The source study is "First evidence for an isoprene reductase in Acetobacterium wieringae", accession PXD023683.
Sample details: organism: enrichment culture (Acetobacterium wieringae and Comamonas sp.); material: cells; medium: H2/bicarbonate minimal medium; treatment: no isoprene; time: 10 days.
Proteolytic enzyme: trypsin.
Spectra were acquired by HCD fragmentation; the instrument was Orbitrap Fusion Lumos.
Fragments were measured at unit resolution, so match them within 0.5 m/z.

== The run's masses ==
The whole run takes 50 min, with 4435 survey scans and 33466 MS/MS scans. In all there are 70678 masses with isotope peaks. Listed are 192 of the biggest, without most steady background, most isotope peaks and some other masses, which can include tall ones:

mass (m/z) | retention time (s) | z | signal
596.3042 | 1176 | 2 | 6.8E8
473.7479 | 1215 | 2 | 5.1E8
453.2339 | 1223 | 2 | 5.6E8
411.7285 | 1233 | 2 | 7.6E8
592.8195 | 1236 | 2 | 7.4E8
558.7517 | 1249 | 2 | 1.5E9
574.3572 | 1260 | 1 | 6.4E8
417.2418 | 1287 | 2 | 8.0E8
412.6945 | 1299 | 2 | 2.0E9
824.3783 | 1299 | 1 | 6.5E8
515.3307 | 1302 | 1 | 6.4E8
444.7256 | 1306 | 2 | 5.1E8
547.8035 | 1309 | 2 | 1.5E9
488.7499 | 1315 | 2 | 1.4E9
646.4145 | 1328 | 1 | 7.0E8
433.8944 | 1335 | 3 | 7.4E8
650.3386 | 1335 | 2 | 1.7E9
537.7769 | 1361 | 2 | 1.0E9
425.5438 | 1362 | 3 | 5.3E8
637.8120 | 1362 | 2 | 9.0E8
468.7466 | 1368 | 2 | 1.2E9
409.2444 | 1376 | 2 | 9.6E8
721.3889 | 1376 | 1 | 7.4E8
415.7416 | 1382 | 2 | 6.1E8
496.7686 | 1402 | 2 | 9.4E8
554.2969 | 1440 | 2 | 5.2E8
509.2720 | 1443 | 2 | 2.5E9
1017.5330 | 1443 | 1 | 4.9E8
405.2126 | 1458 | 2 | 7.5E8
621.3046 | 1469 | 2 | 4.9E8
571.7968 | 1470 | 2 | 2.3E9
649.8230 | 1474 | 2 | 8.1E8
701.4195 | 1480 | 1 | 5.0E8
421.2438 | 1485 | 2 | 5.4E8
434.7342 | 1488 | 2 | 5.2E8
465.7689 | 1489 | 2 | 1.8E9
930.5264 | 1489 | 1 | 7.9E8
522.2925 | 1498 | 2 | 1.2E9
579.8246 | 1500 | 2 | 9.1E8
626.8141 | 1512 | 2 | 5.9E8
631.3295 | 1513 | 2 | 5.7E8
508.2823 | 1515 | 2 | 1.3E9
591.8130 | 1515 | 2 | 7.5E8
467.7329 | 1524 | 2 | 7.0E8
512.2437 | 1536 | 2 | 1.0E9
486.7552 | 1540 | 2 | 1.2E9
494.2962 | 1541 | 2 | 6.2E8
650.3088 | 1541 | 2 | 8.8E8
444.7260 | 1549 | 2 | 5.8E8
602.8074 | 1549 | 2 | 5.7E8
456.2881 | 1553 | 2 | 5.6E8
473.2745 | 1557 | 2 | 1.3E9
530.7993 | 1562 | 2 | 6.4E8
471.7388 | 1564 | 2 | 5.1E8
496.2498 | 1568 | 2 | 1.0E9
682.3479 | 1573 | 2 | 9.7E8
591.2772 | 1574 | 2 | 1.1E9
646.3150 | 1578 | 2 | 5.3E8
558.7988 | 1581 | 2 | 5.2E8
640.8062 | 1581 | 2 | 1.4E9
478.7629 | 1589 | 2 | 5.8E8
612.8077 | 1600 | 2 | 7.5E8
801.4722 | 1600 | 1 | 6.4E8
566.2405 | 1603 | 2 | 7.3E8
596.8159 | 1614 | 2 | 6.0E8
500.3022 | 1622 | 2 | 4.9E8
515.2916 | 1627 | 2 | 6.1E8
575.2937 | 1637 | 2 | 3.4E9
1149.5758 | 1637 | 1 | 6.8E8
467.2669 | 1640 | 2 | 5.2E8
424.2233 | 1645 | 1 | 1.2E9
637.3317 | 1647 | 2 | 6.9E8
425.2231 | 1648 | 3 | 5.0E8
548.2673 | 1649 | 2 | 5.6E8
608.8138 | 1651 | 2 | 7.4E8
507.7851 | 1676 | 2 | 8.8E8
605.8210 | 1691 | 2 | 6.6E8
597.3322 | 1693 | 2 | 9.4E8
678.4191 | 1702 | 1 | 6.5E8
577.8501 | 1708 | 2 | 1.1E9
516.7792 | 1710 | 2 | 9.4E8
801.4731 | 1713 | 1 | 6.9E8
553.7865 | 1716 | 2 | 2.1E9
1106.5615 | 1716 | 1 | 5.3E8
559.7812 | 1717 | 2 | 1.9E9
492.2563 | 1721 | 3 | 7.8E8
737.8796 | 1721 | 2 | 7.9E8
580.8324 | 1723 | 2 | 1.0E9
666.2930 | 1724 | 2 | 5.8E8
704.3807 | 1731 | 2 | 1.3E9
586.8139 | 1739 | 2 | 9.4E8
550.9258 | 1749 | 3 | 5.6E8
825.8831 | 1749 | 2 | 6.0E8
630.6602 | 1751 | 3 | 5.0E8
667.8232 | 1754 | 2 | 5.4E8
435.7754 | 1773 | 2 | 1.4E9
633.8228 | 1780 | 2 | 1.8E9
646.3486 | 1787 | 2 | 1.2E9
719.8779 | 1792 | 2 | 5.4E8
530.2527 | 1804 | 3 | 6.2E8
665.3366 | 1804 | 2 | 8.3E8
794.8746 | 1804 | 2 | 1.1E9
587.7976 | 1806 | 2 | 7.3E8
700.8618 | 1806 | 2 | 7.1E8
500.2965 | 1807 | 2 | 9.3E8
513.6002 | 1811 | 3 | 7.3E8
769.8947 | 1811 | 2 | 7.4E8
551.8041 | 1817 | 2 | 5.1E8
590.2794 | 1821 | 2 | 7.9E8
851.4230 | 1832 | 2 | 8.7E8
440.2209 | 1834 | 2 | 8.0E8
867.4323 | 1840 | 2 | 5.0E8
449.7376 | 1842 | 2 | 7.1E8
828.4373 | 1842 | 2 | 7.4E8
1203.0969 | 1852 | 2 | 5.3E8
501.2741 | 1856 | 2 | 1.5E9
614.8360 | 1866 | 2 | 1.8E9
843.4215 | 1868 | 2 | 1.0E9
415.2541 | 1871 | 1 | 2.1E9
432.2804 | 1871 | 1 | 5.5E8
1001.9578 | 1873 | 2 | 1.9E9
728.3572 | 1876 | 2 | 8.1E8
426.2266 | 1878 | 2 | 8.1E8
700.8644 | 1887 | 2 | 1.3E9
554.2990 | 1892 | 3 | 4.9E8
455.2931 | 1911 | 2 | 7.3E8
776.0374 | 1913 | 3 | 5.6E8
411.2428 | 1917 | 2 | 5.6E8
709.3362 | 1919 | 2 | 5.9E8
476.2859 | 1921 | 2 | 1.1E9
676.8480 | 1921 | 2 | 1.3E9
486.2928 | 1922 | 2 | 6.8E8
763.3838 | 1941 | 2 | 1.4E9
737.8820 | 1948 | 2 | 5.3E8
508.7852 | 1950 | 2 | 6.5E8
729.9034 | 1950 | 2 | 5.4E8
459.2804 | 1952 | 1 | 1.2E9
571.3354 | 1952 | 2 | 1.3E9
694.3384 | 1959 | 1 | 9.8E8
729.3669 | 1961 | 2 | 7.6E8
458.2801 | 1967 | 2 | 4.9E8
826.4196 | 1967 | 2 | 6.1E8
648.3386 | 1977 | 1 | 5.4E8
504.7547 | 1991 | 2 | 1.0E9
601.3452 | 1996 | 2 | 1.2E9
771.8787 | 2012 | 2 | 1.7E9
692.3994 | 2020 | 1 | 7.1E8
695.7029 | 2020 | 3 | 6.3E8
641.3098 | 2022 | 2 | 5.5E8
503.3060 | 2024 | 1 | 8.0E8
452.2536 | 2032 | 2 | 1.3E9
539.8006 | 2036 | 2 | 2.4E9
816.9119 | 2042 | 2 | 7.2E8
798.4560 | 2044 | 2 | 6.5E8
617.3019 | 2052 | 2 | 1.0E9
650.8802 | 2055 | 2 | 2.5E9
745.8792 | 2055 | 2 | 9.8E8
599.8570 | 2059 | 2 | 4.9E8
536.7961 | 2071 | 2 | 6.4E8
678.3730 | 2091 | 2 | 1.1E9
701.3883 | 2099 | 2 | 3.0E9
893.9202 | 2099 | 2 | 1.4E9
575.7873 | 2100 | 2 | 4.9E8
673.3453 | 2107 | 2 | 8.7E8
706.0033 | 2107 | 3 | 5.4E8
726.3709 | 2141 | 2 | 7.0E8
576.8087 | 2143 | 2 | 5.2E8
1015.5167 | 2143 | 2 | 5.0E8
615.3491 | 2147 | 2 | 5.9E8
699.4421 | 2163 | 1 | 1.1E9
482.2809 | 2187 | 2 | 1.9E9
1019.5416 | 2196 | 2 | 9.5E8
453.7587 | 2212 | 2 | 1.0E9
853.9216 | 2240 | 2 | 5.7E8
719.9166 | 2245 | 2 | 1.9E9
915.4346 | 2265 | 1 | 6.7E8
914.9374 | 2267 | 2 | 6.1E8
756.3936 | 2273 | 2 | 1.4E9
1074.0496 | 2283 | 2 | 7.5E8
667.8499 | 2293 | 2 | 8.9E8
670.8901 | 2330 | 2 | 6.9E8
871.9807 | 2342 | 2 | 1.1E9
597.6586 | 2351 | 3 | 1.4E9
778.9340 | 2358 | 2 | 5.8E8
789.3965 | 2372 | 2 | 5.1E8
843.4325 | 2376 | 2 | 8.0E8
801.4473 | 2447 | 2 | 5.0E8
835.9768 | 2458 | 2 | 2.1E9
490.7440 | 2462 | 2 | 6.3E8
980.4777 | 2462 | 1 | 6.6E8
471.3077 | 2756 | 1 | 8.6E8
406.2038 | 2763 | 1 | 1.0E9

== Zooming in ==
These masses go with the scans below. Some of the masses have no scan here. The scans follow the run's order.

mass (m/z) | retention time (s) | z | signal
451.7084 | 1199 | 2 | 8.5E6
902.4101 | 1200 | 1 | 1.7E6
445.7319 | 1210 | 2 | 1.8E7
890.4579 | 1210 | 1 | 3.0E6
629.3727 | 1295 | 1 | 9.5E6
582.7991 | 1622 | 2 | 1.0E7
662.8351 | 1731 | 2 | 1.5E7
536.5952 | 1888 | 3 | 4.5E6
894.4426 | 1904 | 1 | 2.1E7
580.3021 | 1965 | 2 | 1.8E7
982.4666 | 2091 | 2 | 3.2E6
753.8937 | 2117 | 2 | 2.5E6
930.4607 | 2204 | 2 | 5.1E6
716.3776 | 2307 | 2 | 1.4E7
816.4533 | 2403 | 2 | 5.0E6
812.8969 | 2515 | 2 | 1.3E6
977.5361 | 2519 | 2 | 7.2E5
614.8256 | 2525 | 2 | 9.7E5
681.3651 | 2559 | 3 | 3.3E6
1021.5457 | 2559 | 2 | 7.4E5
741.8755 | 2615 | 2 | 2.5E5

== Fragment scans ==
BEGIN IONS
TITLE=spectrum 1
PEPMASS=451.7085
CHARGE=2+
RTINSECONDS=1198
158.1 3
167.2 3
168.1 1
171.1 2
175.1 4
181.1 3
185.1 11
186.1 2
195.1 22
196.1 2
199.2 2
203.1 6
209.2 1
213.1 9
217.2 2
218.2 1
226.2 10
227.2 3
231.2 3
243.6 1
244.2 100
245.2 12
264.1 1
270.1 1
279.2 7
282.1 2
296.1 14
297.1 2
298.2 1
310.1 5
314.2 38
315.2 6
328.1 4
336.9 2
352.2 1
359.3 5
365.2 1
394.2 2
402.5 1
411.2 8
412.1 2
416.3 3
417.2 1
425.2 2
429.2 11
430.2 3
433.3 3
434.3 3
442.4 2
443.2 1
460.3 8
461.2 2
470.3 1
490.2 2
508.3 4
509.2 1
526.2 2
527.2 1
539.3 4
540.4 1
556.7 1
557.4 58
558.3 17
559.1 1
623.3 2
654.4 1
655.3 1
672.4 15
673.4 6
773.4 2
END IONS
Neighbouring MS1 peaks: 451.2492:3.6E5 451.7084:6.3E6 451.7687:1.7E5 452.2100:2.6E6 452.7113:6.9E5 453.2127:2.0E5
Peaks accounted for: 244.2 is y(2) +PK, 359.3 is y(3) +D, 460.3 is y(4) +T, 557.4 is y(5) +P, 279.2 is y(5)++, 672.4 is y(6) +D, 773.4 is y(7) +T, 231.2 is b(2) +ET, 226.2 is y(2)-H2O, 442.4 is y(4)-H2O, 539.3 is y(5)-H2O, 213.1 is b(2)-H2O, 328.1 is b(3)-H2O, 203.1 is a(2), 461.2 is y(4) M+1, 558.3 is y(5) M+1, 673.4 is y(6) M+1
Possible sequences:
#1 ETDPTDPK | 0.99

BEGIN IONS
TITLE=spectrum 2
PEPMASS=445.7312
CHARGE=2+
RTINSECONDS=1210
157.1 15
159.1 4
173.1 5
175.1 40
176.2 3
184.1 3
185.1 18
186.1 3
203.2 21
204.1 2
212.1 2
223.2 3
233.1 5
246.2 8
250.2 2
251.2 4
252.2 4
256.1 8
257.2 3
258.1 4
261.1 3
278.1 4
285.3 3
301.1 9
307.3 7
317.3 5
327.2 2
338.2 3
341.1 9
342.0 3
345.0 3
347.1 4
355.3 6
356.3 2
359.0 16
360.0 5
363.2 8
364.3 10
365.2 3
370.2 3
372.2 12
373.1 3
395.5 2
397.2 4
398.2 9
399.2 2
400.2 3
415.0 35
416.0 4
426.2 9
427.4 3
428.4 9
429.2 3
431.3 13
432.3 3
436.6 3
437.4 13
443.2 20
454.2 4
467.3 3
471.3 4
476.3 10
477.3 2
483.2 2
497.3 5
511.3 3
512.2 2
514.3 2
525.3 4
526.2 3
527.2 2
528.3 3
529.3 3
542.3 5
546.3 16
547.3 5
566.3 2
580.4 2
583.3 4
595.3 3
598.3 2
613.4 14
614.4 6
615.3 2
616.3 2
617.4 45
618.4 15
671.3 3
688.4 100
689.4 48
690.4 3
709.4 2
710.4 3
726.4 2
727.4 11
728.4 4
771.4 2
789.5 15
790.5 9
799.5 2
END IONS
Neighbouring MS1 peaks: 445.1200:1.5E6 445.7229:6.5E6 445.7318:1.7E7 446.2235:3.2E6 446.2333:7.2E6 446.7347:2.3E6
Peaks accounted for: 317.3 is y(3) +AVK, 431.3 is y(4) +N, 546.3 is y(5) +D, 617.4 is y(6) +A, 688.4 is y(7) +A, 789.5 is y(8) +T, 203.2 is b(2) +TT, 528.3 is y(5)-H2O, 529.3 is y(5)-NH3, 671.3 is y(7)-NH3, 771.4 is y(8)-H2O, 185.1 is b(2)-H2O, 256.1 is b(3)-H2O, 327.2 is b(4)-H2O, 726.4 is b(8)-H2O, 727.4 is b(8)-NH3, 175.1 is a(2), 547.3 is y(5) M+1, 618.4 is y(6) M+1, 689.4 is y(7) M+1, 728.4 is b(8)-NH3 M+1, 790.5 is y(8) M+1
Possible sequences:
#1 TTAADNAVK | 0.99

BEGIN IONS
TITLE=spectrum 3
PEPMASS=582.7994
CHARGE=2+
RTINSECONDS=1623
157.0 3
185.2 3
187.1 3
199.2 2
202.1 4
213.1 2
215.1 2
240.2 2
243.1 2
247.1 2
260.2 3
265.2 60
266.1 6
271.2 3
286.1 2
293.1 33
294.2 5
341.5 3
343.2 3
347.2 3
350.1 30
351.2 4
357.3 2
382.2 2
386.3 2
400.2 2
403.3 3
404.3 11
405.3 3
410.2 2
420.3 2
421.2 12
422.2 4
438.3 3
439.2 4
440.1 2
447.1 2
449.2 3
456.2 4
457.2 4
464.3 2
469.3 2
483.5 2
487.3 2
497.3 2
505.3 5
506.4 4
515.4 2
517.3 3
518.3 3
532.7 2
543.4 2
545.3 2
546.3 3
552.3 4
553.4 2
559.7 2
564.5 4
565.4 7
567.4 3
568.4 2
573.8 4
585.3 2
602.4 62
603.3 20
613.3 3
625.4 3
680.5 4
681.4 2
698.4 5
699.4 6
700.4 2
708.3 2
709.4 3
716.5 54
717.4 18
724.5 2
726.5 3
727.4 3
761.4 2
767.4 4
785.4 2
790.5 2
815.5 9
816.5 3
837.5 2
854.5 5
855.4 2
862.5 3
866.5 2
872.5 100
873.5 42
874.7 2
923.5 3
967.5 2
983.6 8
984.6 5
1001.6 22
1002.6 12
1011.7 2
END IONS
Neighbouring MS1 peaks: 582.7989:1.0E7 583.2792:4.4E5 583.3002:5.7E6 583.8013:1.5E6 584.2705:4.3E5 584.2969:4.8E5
Peaks accounted for: 260.2 is y(2) +IK, 347.2 is y(3) +S, 404.3 is y(4) +G, 505.3 is y(5) +T, 602.4 is y(6) +P, 716.5 is y(7) +N, 815.5 is y(8) +V, 872.5 is y(9) +G, 1001.6 is y(10) +E, 293.1 is b(2) +YE, 350.1 is b(3) +G, 449.2 is b(4) +V, 761.4 is b(7) +NPT, 386.3 is y(4)-H2O, 698.4 is y(7)-H2O, 699.4 is y(7)-NH3, 854.5 is y(9)-H2O, 983.6 is y(10)-H2O, 546.3 is b(5)-NH3, 265.2 is a(2), 421.2 is a(4), 351.2 is b(3) M+1, 405.3 is y(4) M+1, 603.3 is y(6) M+1, 700.4 is y(7)-NH3 M+1, 717.4 is y(7) M+1, 816.5 is y(8) M+1, 873.5 is y(9) M+1, 1002.6 is y(10) M+1
Possible sequences:
#1 YEGVNPTGSIK | 0.99

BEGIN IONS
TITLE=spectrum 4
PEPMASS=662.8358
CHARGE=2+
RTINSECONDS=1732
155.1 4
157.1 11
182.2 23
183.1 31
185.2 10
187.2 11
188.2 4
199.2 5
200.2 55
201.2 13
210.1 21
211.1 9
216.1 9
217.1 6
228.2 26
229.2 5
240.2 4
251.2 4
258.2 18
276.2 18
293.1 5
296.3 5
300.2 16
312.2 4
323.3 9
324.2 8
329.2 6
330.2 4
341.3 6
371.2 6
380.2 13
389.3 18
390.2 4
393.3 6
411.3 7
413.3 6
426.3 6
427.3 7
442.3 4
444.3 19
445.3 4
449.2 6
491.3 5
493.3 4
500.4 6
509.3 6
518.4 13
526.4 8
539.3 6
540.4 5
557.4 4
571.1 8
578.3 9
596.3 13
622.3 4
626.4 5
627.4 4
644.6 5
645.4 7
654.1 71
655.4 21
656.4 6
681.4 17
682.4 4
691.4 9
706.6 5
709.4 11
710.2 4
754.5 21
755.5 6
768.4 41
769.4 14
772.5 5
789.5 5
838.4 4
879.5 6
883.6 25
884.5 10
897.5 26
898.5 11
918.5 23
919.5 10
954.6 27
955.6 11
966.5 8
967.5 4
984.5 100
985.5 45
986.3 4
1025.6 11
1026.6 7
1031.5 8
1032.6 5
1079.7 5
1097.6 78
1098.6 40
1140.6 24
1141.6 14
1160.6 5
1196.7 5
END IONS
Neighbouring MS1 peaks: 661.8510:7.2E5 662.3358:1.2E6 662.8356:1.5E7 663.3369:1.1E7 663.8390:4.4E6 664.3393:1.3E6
Peaks accounted for: 276.2 is y(2) +EK, 389.3 is y(3) +I, 518.4 is y(4) +E, 681.4 is y(5) +Y, 768.4 is y(6) +S, 897.5 is y(7) +E, 984.5 is y(8) +S, 1097.6 is y(9) +I, 1196.7 is y(10) +V, 228.2 is b(2) +QV, 341.3 is b(3) +I, 557.4 is b(5) +SE, 258.2 is y(2)-H2O, 371.2 is y(3)-H2O, 500.4 is y(4)-H2O, 879.5 is y(7)-H2O, 966.5 is y(8)-H2O, 1079.7 is y(9)-H2O, 210.1 is b(2)-H2O, 323.3 is b(3)-H2O, 411.3 is b(4)-NH3, 539.3 is b(5)-H2O, 626.4 is b(6)-H2O, 789.5 is b(7)-H2O, 918.5 is b(8)-H2O, 1031.5 is b(9)-H2O, 1160.6 is b(10)-H2O, 200.2 is a(2), 654.1 is prec-H2O++, 390.2 is y(3) M+1, 682.4 is y(5) M+1, 769.4 is y(6) M+1, 898.5 is y(7) M+1, 985.5 is y(8) M+1, 1098.6 is y(9) M+1
Possible sequences:
#1 QVISESYEIEK | 0.99

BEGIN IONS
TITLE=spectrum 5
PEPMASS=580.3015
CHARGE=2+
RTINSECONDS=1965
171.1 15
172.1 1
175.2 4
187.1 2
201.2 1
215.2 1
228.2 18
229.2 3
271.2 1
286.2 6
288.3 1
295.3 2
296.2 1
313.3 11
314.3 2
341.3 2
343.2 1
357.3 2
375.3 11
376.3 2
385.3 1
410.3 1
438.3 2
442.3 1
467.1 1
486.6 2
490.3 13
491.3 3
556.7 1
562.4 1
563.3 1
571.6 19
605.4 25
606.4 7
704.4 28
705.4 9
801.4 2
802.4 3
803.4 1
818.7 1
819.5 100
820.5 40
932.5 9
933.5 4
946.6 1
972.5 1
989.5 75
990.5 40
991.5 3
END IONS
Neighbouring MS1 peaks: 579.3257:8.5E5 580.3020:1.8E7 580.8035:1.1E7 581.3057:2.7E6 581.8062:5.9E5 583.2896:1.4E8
Peaks accounted for: 175.2 is y(1) +R, 288.3 is y(2) +I, 375.3 is y(3) +S, 490.3 is y(4) +D, 605.4 is y(5) +D, 704.4 is y(6) +V, 819.5 is y(7) +D, 932.5 is y(8) +I, 989.5 is y(9) +G, 171.1 is b(2) +GI, 228.2 is b(3) +G, 341.3 is b(4) +I, 802.4 is y(7)-NH3, 313.3 is a(4), 571.6 is prec-H2O++, 376.3 is y(3) M+1, 491.3 is y(4) M+1, 606.4 is y(5) M+1, 705.4 is y(6) M+1, 803.4 is y(7)-NH3 M+1, 820.5 is y(7) M+1, 933.5 is y(8) M+1, 990.5 is y(9) M+1
Possible sequences:
#1 GIGIDVDDSIR | 0.99

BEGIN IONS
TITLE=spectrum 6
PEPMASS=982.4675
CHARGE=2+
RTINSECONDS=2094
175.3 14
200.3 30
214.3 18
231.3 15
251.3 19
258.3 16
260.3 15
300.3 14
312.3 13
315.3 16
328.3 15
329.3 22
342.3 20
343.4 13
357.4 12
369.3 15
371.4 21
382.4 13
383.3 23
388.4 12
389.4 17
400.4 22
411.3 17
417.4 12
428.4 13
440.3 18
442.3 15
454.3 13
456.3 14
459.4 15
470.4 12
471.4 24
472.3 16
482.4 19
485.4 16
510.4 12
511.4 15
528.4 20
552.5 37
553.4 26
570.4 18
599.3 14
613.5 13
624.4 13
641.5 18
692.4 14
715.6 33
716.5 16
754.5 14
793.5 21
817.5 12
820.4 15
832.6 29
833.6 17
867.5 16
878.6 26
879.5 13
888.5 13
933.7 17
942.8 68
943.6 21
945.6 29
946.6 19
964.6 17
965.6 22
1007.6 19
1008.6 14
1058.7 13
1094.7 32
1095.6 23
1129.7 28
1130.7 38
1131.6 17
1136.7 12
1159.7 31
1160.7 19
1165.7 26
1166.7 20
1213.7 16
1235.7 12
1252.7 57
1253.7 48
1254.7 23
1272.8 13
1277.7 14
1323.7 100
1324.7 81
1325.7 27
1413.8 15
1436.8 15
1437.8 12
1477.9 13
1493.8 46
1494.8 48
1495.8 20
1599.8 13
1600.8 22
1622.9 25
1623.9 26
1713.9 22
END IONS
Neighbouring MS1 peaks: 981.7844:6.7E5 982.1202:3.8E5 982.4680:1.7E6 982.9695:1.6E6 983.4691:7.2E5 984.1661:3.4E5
Peaks accounted for: 260.3 is y(2) +LK, 389.4 is y(3) +E, 552.5 is y(4) +Y, 715.6 is y(5) +Y, 878.6 is y(6) +Y, 1007.6 is y(7) +E, 1094.7 is y(8) +S, 1165.7 is y(9) +A, 1252.7 is y(10) +S, 1323.7 is y(11) +A, 1436.8 is y(12) +I, 1493.8 is y(13) +G, 1622.9 is y(14) +E, 214.3 is b(3) +AAA, 342.3 is b(4) +Q, 471.4 is b(5) +E, 528.4 is b(6) +G, 641.5 is b(7) +I, 371.4 is y(3)-H2O, 1235.7 is y(10)-NH3, 454.3 is b(5)-NH3, 510.4 is b(6)-H2O, 511.4 is b(6)-NH3, 624.4 is b(7)-NH3, 613.5 is a(7), 1058.7 is a(12), 716.5 is y(5) M+1, 879.5 is y(6) M+1, 1008.6 is y(7) M+1, 1095.6 is y(8) M+1, 1166.7 is y(9) M+1, 1253.7 is y(10) M+1, 1324.7 is y(11) M+1, 1437.8 is y(12) M+1, 1494.8 is y(13) M+1, 1623.9 is y(14) M+1
Possible sequences:
#1 AAAQEGIASASEYYYELK | 0.99

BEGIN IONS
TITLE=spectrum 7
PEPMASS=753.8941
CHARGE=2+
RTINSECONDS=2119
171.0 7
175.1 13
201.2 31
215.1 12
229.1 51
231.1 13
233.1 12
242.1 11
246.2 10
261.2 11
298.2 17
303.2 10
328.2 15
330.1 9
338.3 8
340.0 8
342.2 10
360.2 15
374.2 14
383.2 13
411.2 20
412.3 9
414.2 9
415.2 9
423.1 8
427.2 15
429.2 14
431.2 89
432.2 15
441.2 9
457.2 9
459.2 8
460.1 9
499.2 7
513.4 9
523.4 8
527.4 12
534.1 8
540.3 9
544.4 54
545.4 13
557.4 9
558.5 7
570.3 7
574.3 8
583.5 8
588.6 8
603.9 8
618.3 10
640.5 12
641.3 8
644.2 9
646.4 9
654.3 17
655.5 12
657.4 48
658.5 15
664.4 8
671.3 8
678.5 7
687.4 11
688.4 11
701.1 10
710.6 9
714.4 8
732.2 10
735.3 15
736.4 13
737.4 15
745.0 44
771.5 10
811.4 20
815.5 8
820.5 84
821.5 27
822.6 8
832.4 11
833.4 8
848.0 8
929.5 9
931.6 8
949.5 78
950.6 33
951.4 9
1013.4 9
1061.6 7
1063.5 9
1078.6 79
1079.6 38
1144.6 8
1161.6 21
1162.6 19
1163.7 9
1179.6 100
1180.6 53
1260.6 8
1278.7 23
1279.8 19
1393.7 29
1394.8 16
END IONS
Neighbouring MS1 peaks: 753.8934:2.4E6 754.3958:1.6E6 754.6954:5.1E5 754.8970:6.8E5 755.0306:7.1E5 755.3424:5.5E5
Peaks accounted for: 175.1 is y(1) +R, 303.2 is y(2) +Q, 374.2 is y(3) +A, 431.2 is y(4) +G, 544.4 is y(5) +L, 657.4 is y(6) +L, 820.5 is y(7) +Y, 949.5 is y(8) +E, 1078.6 is y(9) +E, 1179.6 is y(10) +T, 1278.7 is y(11) +V, 1393.7 is y(12) +D, 229.1 is b(2) +ID, 328.2 is b(3) +V, 429.2 is b(4) +T, 687.4 is b(6) +EE, 931.6 is y(8)-H2O, 1061.6 is y(9)-NH3, 1161.6 is y(10)-H2O, 1260.6 is y(11)-H2O, 540.3 is b(5)-H2O, 832.4 is b(7)-H2O, 201.2 is a(2), 745.0 is prec-H2O++, 432.2 is y(4) M+1, 545.4 is y(5) M+1, 658.5 is y(6) M+1, 821.5 is y(7) M+1, 950.6 is y(8) M+1, 1079.6 is y(9) M+1, 1180.6 is y(10) M+1, 1279.8 is y(11) M+1, 1394.8 is y(12) M+1
Possible sequences:
#1 IDVTEEYLLGAQR | 0.99

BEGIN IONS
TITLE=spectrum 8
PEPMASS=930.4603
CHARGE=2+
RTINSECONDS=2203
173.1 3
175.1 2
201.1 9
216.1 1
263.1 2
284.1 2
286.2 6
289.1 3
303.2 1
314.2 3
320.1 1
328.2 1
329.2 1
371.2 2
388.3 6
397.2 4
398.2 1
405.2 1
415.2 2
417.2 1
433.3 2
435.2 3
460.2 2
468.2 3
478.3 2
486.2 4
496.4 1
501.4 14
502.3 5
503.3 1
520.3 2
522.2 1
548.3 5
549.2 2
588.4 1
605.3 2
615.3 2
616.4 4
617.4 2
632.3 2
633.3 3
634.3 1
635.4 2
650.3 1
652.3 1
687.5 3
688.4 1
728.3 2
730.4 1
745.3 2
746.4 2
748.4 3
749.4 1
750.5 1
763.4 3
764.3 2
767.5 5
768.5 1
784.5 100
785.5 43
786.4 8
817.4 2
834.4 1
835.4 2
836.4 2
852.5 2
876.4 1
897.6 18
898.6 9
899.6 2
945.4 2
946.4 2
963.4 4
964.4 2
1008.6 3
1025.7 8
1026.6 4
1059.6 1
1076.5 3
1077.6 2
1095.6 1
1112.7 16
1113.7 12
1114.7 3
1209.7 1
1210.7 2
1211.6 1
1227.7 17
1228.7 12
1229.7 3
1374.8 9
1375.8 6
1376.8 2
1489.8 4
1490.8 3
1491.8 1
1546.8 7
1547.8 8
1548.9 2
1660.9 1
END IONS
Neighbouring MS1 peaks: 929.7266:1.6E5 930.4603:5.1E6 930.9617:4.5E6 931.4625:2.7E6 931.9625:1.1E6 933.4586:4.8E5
Peaks accounted for: 289.1 is y(2) +NR, 388.3 is y(3) +V, 501.4 is y(4) +I, 616.4 is y(5) +D, 687.5 is y(6) +A, 784.5 is y(7) +P, 897.6 is y(8) +I, 1025.7 is y(9) +Q, 1112.7 is y(10) +S, 1227.7 is y(11) +D, 1374.8 is y(12) +F, 1489.8 is y(13) +D, 745.3 is y(13)++, 1546.8 is y(14) +G, 201.1 is b(2) +AE, 314.2 is b(3) +L, 486.2 is b(5) +GD, 633.3 is b(6) +F, 748.4 is b(7) +D, 835.4 is b(8) +S, 963.4 is b(9) +Q, 1076.5 is b(10) +I, 767.5 is y(7)-NH3, 1008.6 is y(9)-NH3, 468.2 is b(5)-H2O, 945.4 is b(9)-H2O, 173.1 is a(2), 286.2 is a(3), 605.3 is a(6), 502.3 is y(4) M+1, 634.3 is b(6) M+1, 688.4 is y(6) M+1, 749.4 is b(7) M+1, 768.5 is y(7)-NH3 M+1, 785.5 is y(7) M+1, 898.6 is y(8) M+1, 964.4 is b(9) M+1, 1026.6 is y(9) M+1, 1077.6 is b(10) M+1, 1113.7 is y(10) M+1, 1228.7 is y(11) M+1, 1375.8 is y(12) M+1, 1490.8 is y(13) M+1, 1547.8 is y(14) M+1
Possible sequences:
#1 AELGDFDSQIPADIVNR | 0.99

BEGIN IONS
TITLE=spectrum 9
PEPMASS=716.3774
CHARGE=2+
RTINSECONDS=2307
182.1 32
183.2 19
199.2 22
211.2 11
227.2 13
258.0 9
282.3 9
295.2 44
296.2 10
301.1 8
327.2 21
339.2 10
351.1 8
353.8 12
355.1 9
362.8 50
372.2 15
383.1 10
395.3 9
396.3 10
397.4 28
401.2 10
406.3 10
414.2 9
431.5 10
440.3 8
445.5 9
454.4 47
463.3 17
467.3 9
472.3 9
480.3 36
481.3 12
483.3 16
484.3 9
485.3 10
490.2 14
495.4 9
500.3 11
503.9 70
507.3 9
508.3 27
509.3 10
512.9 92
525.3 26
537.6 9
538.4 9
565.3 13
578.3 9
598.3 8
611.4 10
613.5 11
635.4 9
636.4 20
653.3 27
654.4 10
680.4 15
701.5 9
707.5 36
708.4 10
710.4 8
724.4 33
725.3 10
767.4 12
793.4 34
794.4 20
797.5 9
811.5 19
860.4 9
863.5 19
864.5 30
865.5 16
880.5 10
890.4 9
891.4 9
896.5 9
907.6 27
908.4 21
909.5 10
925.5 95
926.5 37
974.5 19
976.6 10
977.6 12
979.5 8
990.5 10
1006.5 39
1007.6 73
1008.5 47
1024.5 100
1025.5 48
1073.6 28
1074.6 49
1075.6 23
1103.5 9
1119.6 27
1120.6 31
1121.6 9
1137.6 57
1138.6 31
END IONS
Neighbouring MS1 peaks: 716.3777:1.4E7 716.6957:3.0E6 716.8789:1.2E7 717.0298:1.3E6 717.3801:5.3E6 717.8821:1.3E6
Peaks accounted for: 182.1 is y(1) +Y, 295.2 is y(2) +I, 708.4 is y(6), 907.6 is y(8) +QA, 258.0 is b(2) +QE, 525.3 is b(5) +GPI, 653.3 is b(6) +Q, 724.4 is b(7) +A, 811.5 is b(8) +S, 925.5 is b(9) +N, 1024.5 is b(10) +V, 1137.6 is b(11) +L, 890.4 is y(8)-NH3, 508.3 is b(5)-NH3, 636.4 is b(6)-NH3, 1006.5 is b(10)-H2O, 1119.6 is b(11)-H2O, 1120.6 is b(11)-NH3, 507.3 is b(5)-H2O or y(4), 707.5 is prec-H2O++, 509.3 is b(5)-NH3 M+1, 654.4 is b(6) M+1, 725.3 is b(7) M+1, 926.5 is b(9) M+1, 1025.5 is b(10) M+1, 1121.6 is b(11)-NH3 M+1, 1138.6 is b(11) M+1
Possible sequences:
#1 QEGPIQASNVLIY | 0.99

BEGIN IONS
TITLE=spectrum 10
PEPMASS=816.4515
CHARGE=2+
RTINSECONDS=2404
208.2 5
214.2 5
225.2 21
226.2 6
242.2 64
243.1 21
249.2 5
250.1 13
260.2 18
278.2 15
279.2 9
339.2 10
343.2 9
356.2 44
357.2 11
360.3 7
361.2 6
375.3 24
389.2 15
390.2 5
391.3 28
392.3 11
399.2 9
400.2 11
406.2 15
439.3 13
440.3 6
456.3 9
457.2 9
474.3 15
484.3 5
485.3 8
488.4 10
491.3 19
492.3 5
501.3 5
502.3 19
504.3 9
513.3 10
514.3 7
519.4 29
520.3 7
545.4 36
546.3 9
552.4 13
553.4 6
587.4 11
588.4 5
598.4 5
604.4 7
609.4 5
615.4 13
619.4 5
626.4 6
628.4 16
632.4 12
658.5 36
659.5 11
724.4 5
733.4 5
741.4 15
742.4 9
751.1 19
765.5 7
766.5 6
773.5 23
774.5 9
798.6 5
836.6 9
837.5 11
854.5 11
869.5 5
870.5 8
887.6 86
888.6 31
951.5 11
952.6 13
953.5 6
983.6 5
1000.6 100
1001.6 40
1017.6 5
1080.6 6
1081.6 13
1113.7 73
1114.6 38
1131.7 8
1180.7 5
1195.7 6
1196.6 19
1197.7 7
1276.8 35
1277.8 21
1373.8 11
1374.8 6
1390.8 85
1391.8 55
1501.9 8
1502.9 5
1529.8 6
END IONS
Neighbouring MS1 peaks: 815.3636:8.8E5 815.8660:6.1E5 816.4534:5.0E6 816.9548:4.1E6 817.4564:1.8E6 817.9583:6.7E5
Peaks accounted for: 260.2 is y(2) +IK, 375.3 is y(3) +D, 488.4 is y(4) +I, 545.4 is y(5) +G, 658.5 is y(6) +L, 773.5 is y(7) +D, 887.6 is y(8) +N, 1000.6 is y(9) +I, 1113.7 is y(10) +L, 1276.8 is y(11) +Y, 1390.8 is y(12) +N, 242.2 is b(2) +IQ, 356.2 is b(3) +N, 519.4 is b(4) +Y, 632.4 is b(5) +L, 869.5 is y(8)-H2O, 870.5 is y(8)-NH3, 983.6 is y(9)-NH3, 1373.8 is y(12)-NH3, 1501.9 is y(13)-NH3, 751.1 is y(13)-H2O++, 225.2 is b(2)-NH3, 339.2 is b(3)-NH3, 501.3 is b(4)-H2O, 502.3 is b(4)-NH3, 615.4 is b(5)-NH3, 214.2 is a(2), 491.3 is a(4), 604.4 is a(5), 357.2 is b(3) M+1, 520.3 is b(4) M+1, 546.3 is y(5) M+1, 659.5 is y(6) M+1, 774.5 is y(7) M+1, 888.6 is y(8) M+1, 1001.6 is y(9) M+1, 1114.6 is y(10) M+1, 1277.8 is y(11) M+1, 1374.8 is y(12)-NH3 M+1, 1391.8 is y(12) M+1, 1502.9 is y(13)-NH3 M+1
Possible sequences:
#1 IQNYLINDLGIDIK | 0.99

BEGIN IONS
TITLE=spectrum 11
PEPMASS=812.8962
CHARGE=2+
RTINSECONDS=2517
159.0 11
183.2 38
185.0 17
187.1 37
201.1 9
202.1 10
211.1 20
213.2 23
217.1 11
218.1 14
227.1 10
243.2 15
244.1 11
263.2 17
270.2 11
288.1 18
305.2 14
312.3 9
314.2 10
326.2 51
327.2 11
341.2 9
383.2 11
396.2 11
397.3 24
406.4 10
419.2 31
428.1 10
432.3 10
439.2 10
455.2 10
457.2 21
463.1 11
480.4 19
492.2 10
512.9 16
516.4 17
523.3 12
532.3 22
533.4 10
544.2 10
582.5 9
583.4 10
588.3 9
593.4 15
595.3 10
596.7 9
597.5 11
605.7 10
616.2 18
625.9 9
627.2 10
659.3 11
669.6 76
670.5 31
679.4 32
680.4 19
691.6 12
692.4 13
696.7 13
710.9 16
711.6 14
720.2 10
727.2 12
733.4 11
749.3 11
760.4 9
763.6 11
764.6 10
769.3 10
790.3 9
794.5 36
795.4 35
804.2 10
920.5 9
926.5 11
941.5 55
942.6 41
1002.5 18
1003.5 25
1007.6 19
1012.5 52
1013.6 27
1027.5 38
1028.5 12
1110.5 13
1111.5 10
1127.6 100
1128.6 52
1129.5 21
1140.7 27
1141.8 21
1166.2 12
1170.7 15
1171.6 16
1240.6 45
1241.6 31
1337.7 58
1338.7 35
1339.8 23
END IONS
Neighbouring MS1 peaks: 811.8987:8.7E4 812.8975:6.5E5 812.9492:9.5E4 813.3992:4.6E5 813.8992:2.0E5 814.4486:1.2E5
Peaks accounted for: 218.1 is y(2) +AK, 305.2 is y(3) +S, 419.2 is y(4) +N, 532.3 is y(5) +L, 679.4 is y(6) +F, 794.5 is y(7) +D, 941.5 is y(8) +F, 1012.5 is y(9) +A, 1127.6 is y(10) +D, 1240.6 is y(11) +L, 1337.7 is y(12) +P, 669.6 is y(12)++, 187.1 is b(2) +GE, 288.1 is b(3) +T, 201.1 is y(2)-NH3, 1110.5 is y(10)-NH3, 270.2 is b(3)-H2O, 595.3 is b(6)-H2O, 159.0 is a(2), 804.2 is prec-H2O++, 533.4 is y(5) M+1, 680.4 is y(6) M+1, 942.6 is y(8) M+1, 1013.6 is y(9) M+1, 1111.5 is y(10)-NH3 M+1, 1128.6 is y(10) M+1, 1241.6 is y(11) M+1, 1338.7 is y(12) M+1
Possible sequences:
#1 GETPLDAFDFLNSAK | 0.99

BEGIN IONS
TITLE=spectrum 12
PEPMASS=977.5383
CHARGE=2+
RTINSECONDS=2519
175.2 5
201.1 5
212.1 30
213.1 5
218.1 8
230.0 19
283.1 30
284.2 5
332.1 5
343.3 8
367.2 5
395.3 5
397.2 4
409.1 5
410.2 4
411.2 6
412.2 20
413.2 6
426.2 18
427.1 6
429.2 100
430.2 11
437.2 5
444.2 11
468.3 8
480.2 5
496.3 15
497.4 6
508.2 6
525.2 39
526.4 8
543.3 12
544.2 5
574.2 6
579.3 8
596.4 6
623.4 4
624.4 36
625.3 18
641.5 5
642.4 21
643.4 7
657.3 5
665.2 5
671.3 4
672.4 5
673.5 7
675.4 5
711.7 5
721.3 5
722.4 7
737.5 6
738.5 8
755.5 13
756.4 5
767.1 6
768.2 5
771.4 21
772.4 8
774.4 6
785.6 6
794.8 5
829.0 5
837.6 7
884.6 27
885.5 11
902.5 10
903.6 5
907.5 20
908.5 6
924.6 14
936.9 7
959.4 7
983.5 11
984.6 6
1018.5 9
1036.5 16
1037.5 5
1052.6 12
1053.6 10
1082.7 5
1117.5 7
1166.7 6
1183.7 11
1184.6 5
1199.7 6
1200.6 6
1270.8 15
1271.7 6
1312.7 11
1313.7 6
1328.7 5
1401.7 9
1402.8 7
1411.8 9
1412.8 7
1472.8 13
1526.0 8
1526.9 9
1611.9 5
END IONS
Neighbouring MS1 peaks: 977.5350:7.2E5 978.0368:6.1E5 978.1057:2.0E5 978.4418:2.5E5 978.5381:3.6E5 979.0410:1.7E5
Peaks accounted for: 218.1 is y(2) +AQ, 332.1 is y(3) +N, 429.2 is y(4) +P, 924.6 is y(9), 1052.6 is y(10) +K, 1199.7 is y(11) +F, 1312.7 is y(12) +L, 1411.8 is y(13) +V, 1611.9 is y(15) +TV, 230.0 is b(2) +DN, 343.3 is b(3) +I, 444.2 is b(4) +T, 543.3 is b(5) +V, 642.4 is b(6) +V, 755.5 is b(7) +L, 902.5 is b(8) +F, 1526.0 is b(14), 201.1 is y(2)-NH3, 411.2 is y(4)-H2O, 412.2 is y(4)-NH3, 907.5 is y(9)-NH3, 212.1 is b(2)-H2O, 426.2 is b(4)-H2O, 525.2 is b(5)-H2O, 624.4 is b(6)-H2O, 737.5 is b(7)-H2O, 738.5 is b(7)-NH3, 884.6 is b(8)-H2O, 413.2 is y(4)-NH3 M+1, 430.2 is y(4) M+1, 544.2 is b(5) M+1, 643.4 is b(6) M+1, 756.4 is b(7) M+1, 903.6 is b(8) M+1, 908.5 is y(9)-NH3 M+1, 1053.6 is y(10) M+1, 1313.7 is y(12) M+1, 1412.8 is y(13) M+1, 1526.9 is b(14) M+1
Possible sequences:
#1 DNITVVLFKPLEGVPNAQ | 0.99

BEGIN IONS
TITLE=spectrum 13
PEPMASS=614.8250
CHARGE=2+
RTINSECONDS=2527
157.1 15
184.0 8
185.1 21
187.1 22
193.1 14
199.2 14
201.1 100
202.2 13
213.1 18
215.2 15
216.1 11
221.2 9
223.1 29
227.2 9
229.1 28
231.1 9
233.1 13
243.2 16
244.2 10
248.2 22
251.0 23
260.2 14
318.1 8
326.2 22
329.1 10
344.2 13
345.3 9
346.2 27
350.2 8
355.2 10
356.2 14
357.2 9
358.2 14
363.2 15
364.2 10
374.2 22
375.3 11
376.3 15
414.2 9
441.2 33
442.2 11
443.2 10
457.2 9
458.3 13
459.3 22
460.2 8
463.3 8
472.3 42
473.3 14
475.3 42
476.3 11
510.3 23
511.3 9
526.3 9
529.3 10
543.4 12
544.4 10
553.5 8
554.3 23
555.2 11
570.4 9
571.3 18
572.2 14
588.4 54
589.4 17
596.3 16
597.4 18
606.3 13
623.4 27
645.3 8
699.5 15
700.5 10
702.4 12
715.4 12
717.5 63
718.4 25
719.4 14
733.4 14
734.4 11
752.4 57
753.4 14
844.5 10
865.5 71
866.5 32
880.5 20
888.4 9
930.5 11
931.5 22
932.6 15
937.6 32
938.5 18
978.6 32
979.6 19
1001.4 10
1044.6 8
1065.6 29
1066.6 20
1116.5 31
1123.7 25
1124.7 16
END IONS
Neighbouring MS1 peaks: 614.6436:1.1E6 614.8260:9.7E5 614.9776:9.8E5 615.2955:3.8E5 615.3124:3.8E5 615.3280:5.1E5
Peaks accounted for: 248.2 is y(2) +TK, 363.2 is y(3) +D, 510.3 is y(4) +F, 623.4 is y(5) +I, 752.4 is y(6) +E, 865.5 is y(7) +L, 978.6 is y(8) +I, 1065.6 is y(9) +S, 364.2 is b(3) +YSI, 231.1 is y(2)-NH3, 233.1 is b(2)-H2O, 346.2 is b(3)-H2O, 459.3 is b(4)-H2O, 223.1 is a(2), 460.2 is b(4)-H2O M+1, 511.3 is y(4) M+1, 753.4 is y(6) M+1, 979.6 is y(8) M+1, 1066.6 is y(9) M+1
Possible sequences:
#1 YSILEIFDTK | 0.99

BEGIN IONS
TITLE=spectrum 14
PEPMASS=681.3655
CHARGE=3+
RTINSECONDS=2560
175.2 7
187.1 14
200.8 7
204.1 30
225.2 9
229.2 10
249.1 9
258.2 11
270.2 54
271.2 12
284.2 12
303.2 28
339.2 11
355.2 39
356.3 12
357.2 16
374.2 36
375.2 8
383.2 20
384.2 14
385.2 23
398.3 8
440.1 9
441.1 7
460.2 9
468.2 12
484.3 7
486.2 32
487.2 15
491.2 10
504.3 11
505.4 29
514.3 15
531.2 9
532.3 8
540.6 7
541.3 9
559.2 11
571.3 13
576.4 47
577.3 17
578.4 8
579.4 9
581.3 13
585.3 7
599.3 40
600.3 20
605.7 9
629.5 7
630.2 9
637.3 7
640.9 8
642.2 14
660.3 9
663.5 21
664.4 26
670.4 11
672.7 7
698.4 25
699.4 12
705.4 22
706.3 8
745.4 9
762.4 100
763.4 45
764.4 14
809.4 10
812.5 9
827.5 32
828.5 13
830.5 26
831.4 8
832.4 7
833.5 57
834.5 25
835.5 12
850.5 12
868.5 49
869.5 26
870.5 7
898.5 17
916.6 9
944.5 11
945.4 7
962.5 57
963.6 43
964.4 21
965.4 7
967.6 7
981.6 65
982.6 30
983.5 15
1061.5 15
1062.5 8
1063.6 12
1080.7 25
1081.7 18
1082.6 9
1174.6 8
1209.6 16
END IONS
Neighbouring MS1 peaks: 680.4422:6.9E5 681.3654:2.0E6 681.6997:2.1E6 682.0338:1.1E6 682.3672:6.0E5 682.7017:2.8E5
Peaks accounted for: 204.1 is y(2) +GK, 303.2 is y(3) +V, 374.2 is y(4) +A, 505.4 is y(5) +M, 576.4 is y(6) +A, 705.4 is y(7) +E, 762.4 is y(8) +G, 833.5 is y(9) +A, 962.5 is y(10) +E, 1061.5 is y(11) +V, 531.2 is y(11)++, 1174.6 is y(12) +L, 830.5 is y(17)++, 270.2 is b(3) +VGI, 383.2 is b(4) +I, 581.3 is b(6) +PT, 868.5 is b(9) +GTE, 981.6 is b(10) +L, 491.2 is b(10)++, 1080.7 is b(11) +V, 541.3 is b(11)++, 1209.6 is b(12) +E, 640.9 is b(13)++ +A, 187.1 is y(2)-NH3, 745.4 is y(8)-NH3, 850.5 is b(9)-H2O, 375.2 is y(4) M+1, 577.3 is y(6) M+1, 706.3 is y(7) M+1, 763.4 is y(8) M+1, 834.5 is y(9) M+1, 869.5 is b(9) M+1, 963.6 is y(10) M+1, 982.6 is b(10) M+1, 1062.5 is y(11) M+1, 1081.7 is b(11) M+1
Possible sequences:
#1 VGIIPTGTELVEAGEAMAVGK | 0.99

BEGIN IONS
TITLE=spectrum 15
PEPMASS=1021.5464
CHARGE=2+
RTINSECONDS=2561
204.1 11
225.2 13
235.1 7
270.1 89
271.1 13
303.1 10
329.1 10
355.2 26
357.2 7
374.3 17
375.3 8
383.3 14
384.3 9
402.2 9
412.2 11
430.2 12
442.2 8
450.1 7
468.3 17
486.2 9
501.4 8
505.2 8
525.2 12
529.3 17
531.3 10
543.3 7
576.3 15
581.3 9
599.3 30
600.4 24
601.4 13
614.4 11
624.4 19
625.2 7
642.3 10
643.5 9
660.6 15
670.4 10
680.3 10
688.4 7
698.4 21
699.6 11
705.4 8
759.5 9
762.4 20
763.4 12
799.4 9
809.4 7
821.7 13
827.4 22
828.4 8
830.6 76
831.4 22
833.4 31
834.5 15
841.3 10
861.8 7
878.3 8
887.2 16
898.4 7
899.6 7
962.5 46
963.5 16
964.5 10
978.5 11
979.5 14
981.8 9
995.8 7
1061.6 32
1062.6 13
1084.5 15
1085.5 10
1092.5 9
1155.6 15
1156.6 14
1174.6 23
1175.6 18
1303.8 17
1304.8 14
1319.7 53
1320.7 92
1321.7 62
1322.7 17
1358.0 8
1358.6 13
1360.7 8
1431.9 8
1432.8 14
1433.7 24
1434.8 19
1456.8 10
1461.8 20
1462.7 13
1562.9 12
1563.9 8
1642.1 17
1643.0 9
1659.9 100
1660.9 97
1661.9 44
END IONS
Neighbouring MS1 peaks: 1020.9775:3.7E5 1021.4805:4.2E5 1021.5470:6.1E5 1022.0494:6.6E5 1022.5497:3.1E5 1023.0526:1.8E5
Same neutral mass as scan 14, at another charge and at about the same time. The peaks in common include that scan's y(7), y(8), y(9), y(10), y(11), y(11)++, y(12) and y(17)++.
Peaks accounted for: 204.1 is y(2) +GK, 303.1 is y(3) +V, 374.3 is y(4) +A, 505.2 is y(5) +M, 576.3 is y(6) +A, 705.4 is y(7) +E, 762.4 is y(8) +G, 833.4 is y(9) +A, 962.5 is y(10) +E, 1061.6 is y(11) +V, 531.3 is y(11)++, 1174.6 is y(12) +L, 1303.8 is y(13) +E, 1461.8 is y(15) +GT, 1562.9 is y(16) +T, 1659.9 is y(17) +P, 830.6 is y(17)++, 887.2 is y(18)++ +I, 270.1 is b(3) +VGI, 383.3 is b(4) +I, 581.3 is b(6) +PT, 357.2 is y(4)-NH3, 688.4 is y(7)-NH3, 1319.7 is b(14)-H2O, 355.2 is a(4), 763.4 is y(8) M+1, 834.5 is y(9) M+1, 963.5 is y(10) M+1, 1062.6 is y(11) M+1, 1175.6 is y(12) M+1, 1304.8 is y(13) M+1, 1462.7 is y(15) M+1, 1563.9 is y(16) M+1, 1660.9 is y(17) M+1
Possible sequences:
#1 VGIIPTGTELVEAGEAMAVGK | 0.99

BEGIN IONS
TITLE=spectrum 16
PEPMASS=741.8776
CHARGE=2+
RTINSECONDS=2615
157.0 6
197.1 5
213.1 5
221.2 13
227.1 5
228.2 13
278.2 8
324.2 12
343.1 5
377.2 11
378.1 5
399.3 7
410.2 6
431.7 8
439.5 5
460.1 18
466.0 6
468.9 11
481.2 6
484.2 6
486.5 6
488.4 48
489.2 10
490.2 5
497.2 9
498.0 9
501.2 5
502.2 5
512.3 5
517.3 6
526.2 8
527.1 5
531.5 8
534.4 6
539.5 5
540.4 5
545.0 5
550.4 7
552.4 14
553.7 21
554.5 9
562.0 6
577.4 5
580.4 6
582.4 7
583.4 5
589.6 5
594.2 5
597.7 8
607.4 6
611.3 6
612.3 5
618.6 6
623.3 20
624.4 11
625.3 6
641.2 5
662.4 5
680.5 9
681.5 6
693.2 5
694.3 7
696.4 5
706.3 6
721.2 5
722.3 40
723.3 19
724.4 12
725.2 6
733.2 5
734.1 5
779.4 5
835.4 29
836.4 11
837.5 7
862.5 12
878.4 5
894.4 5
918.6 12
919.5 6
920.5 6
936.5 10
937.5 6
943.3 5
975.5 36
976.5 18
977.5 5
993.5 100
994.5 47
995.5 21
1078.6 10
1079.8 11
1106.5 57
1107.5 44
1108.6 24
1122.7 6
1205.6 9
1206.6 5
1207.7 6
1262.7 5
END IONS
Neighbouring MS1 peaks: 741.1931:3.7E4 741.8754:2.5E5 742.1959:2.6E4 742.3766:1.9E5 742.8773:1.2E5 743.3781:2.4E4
Peaks accounted for: 221.2 is y(2) +AM, 278.2 is y(3) +G, 377.2 is y(4) +V, 324.2 is b(3) +DAH, 552.4 is b(5) +PM, 623.3 is b(6) +A, 722.3 is b(7) +V, 835.4 is b(8) +L, 936.5 is b(9) +T, 468.9 is b(9)++, 993.5 is b(10) +G, 1106.5 is b(11) +L, 1205.6 is b(12) +V, 1262.7 is b(13) +G, 975.5 is b(10)-H2O, 488.4 is b(10)-H2O++, 694.3 is a(7), 1078.6 is a(11), 723.3 is b(7) M+1, 836.4 is b(8) M+1, 937.5 is b(9) M+1, 976.5 is b(10)-H2O M+1, 994.5 is b(10) M+1, 1107.5 is b(11) M+1, 1206.6 is b(12) M+1
Possible sequences:
#1 DAHPMAVLTGLVGAM | 0.99

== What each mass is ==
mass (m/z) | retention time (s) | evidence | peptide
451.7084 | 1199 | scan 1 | ETDPTDPK
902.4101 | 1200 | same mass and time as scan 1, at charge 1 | ETDPTDPK
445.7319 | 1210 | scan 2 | TTAADNAVK
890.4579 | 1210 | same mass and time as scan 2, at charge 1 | TTAADNAVK
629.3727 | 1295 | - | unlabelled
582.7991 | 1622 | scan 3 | YEGVNPTGSIK
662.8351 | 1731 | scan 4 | QVISESYEIEK
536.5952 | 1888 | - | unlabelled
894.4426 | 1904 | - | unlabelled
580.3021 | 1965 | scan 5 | GIGIDVDDSIR
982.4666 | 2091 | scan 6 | AAAQEGIASASEYYYELK
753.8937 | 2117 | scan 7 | IDVTEEYLLGAQR
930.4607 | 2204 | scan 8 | AELGDFDSQIPADIVNR
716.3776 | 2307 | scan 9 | QEGPIQASNVLIY
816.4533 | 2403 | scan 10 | IQNYLINDLGIDIK
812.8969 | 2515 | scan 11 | GETPLDAFDFLNSAK
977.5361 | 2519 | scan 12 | DNITVVLFKPLEGVPNAQ
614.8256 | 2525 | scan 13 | YSILEIFDTK
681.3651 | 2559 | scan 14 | VGIIPTGTELVEAGEAMAVGK
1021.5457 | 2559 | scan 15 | VGIIPTGTELVEAGEAMAVGK
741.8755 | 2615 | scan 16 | DAHPMAVLTGLVGAM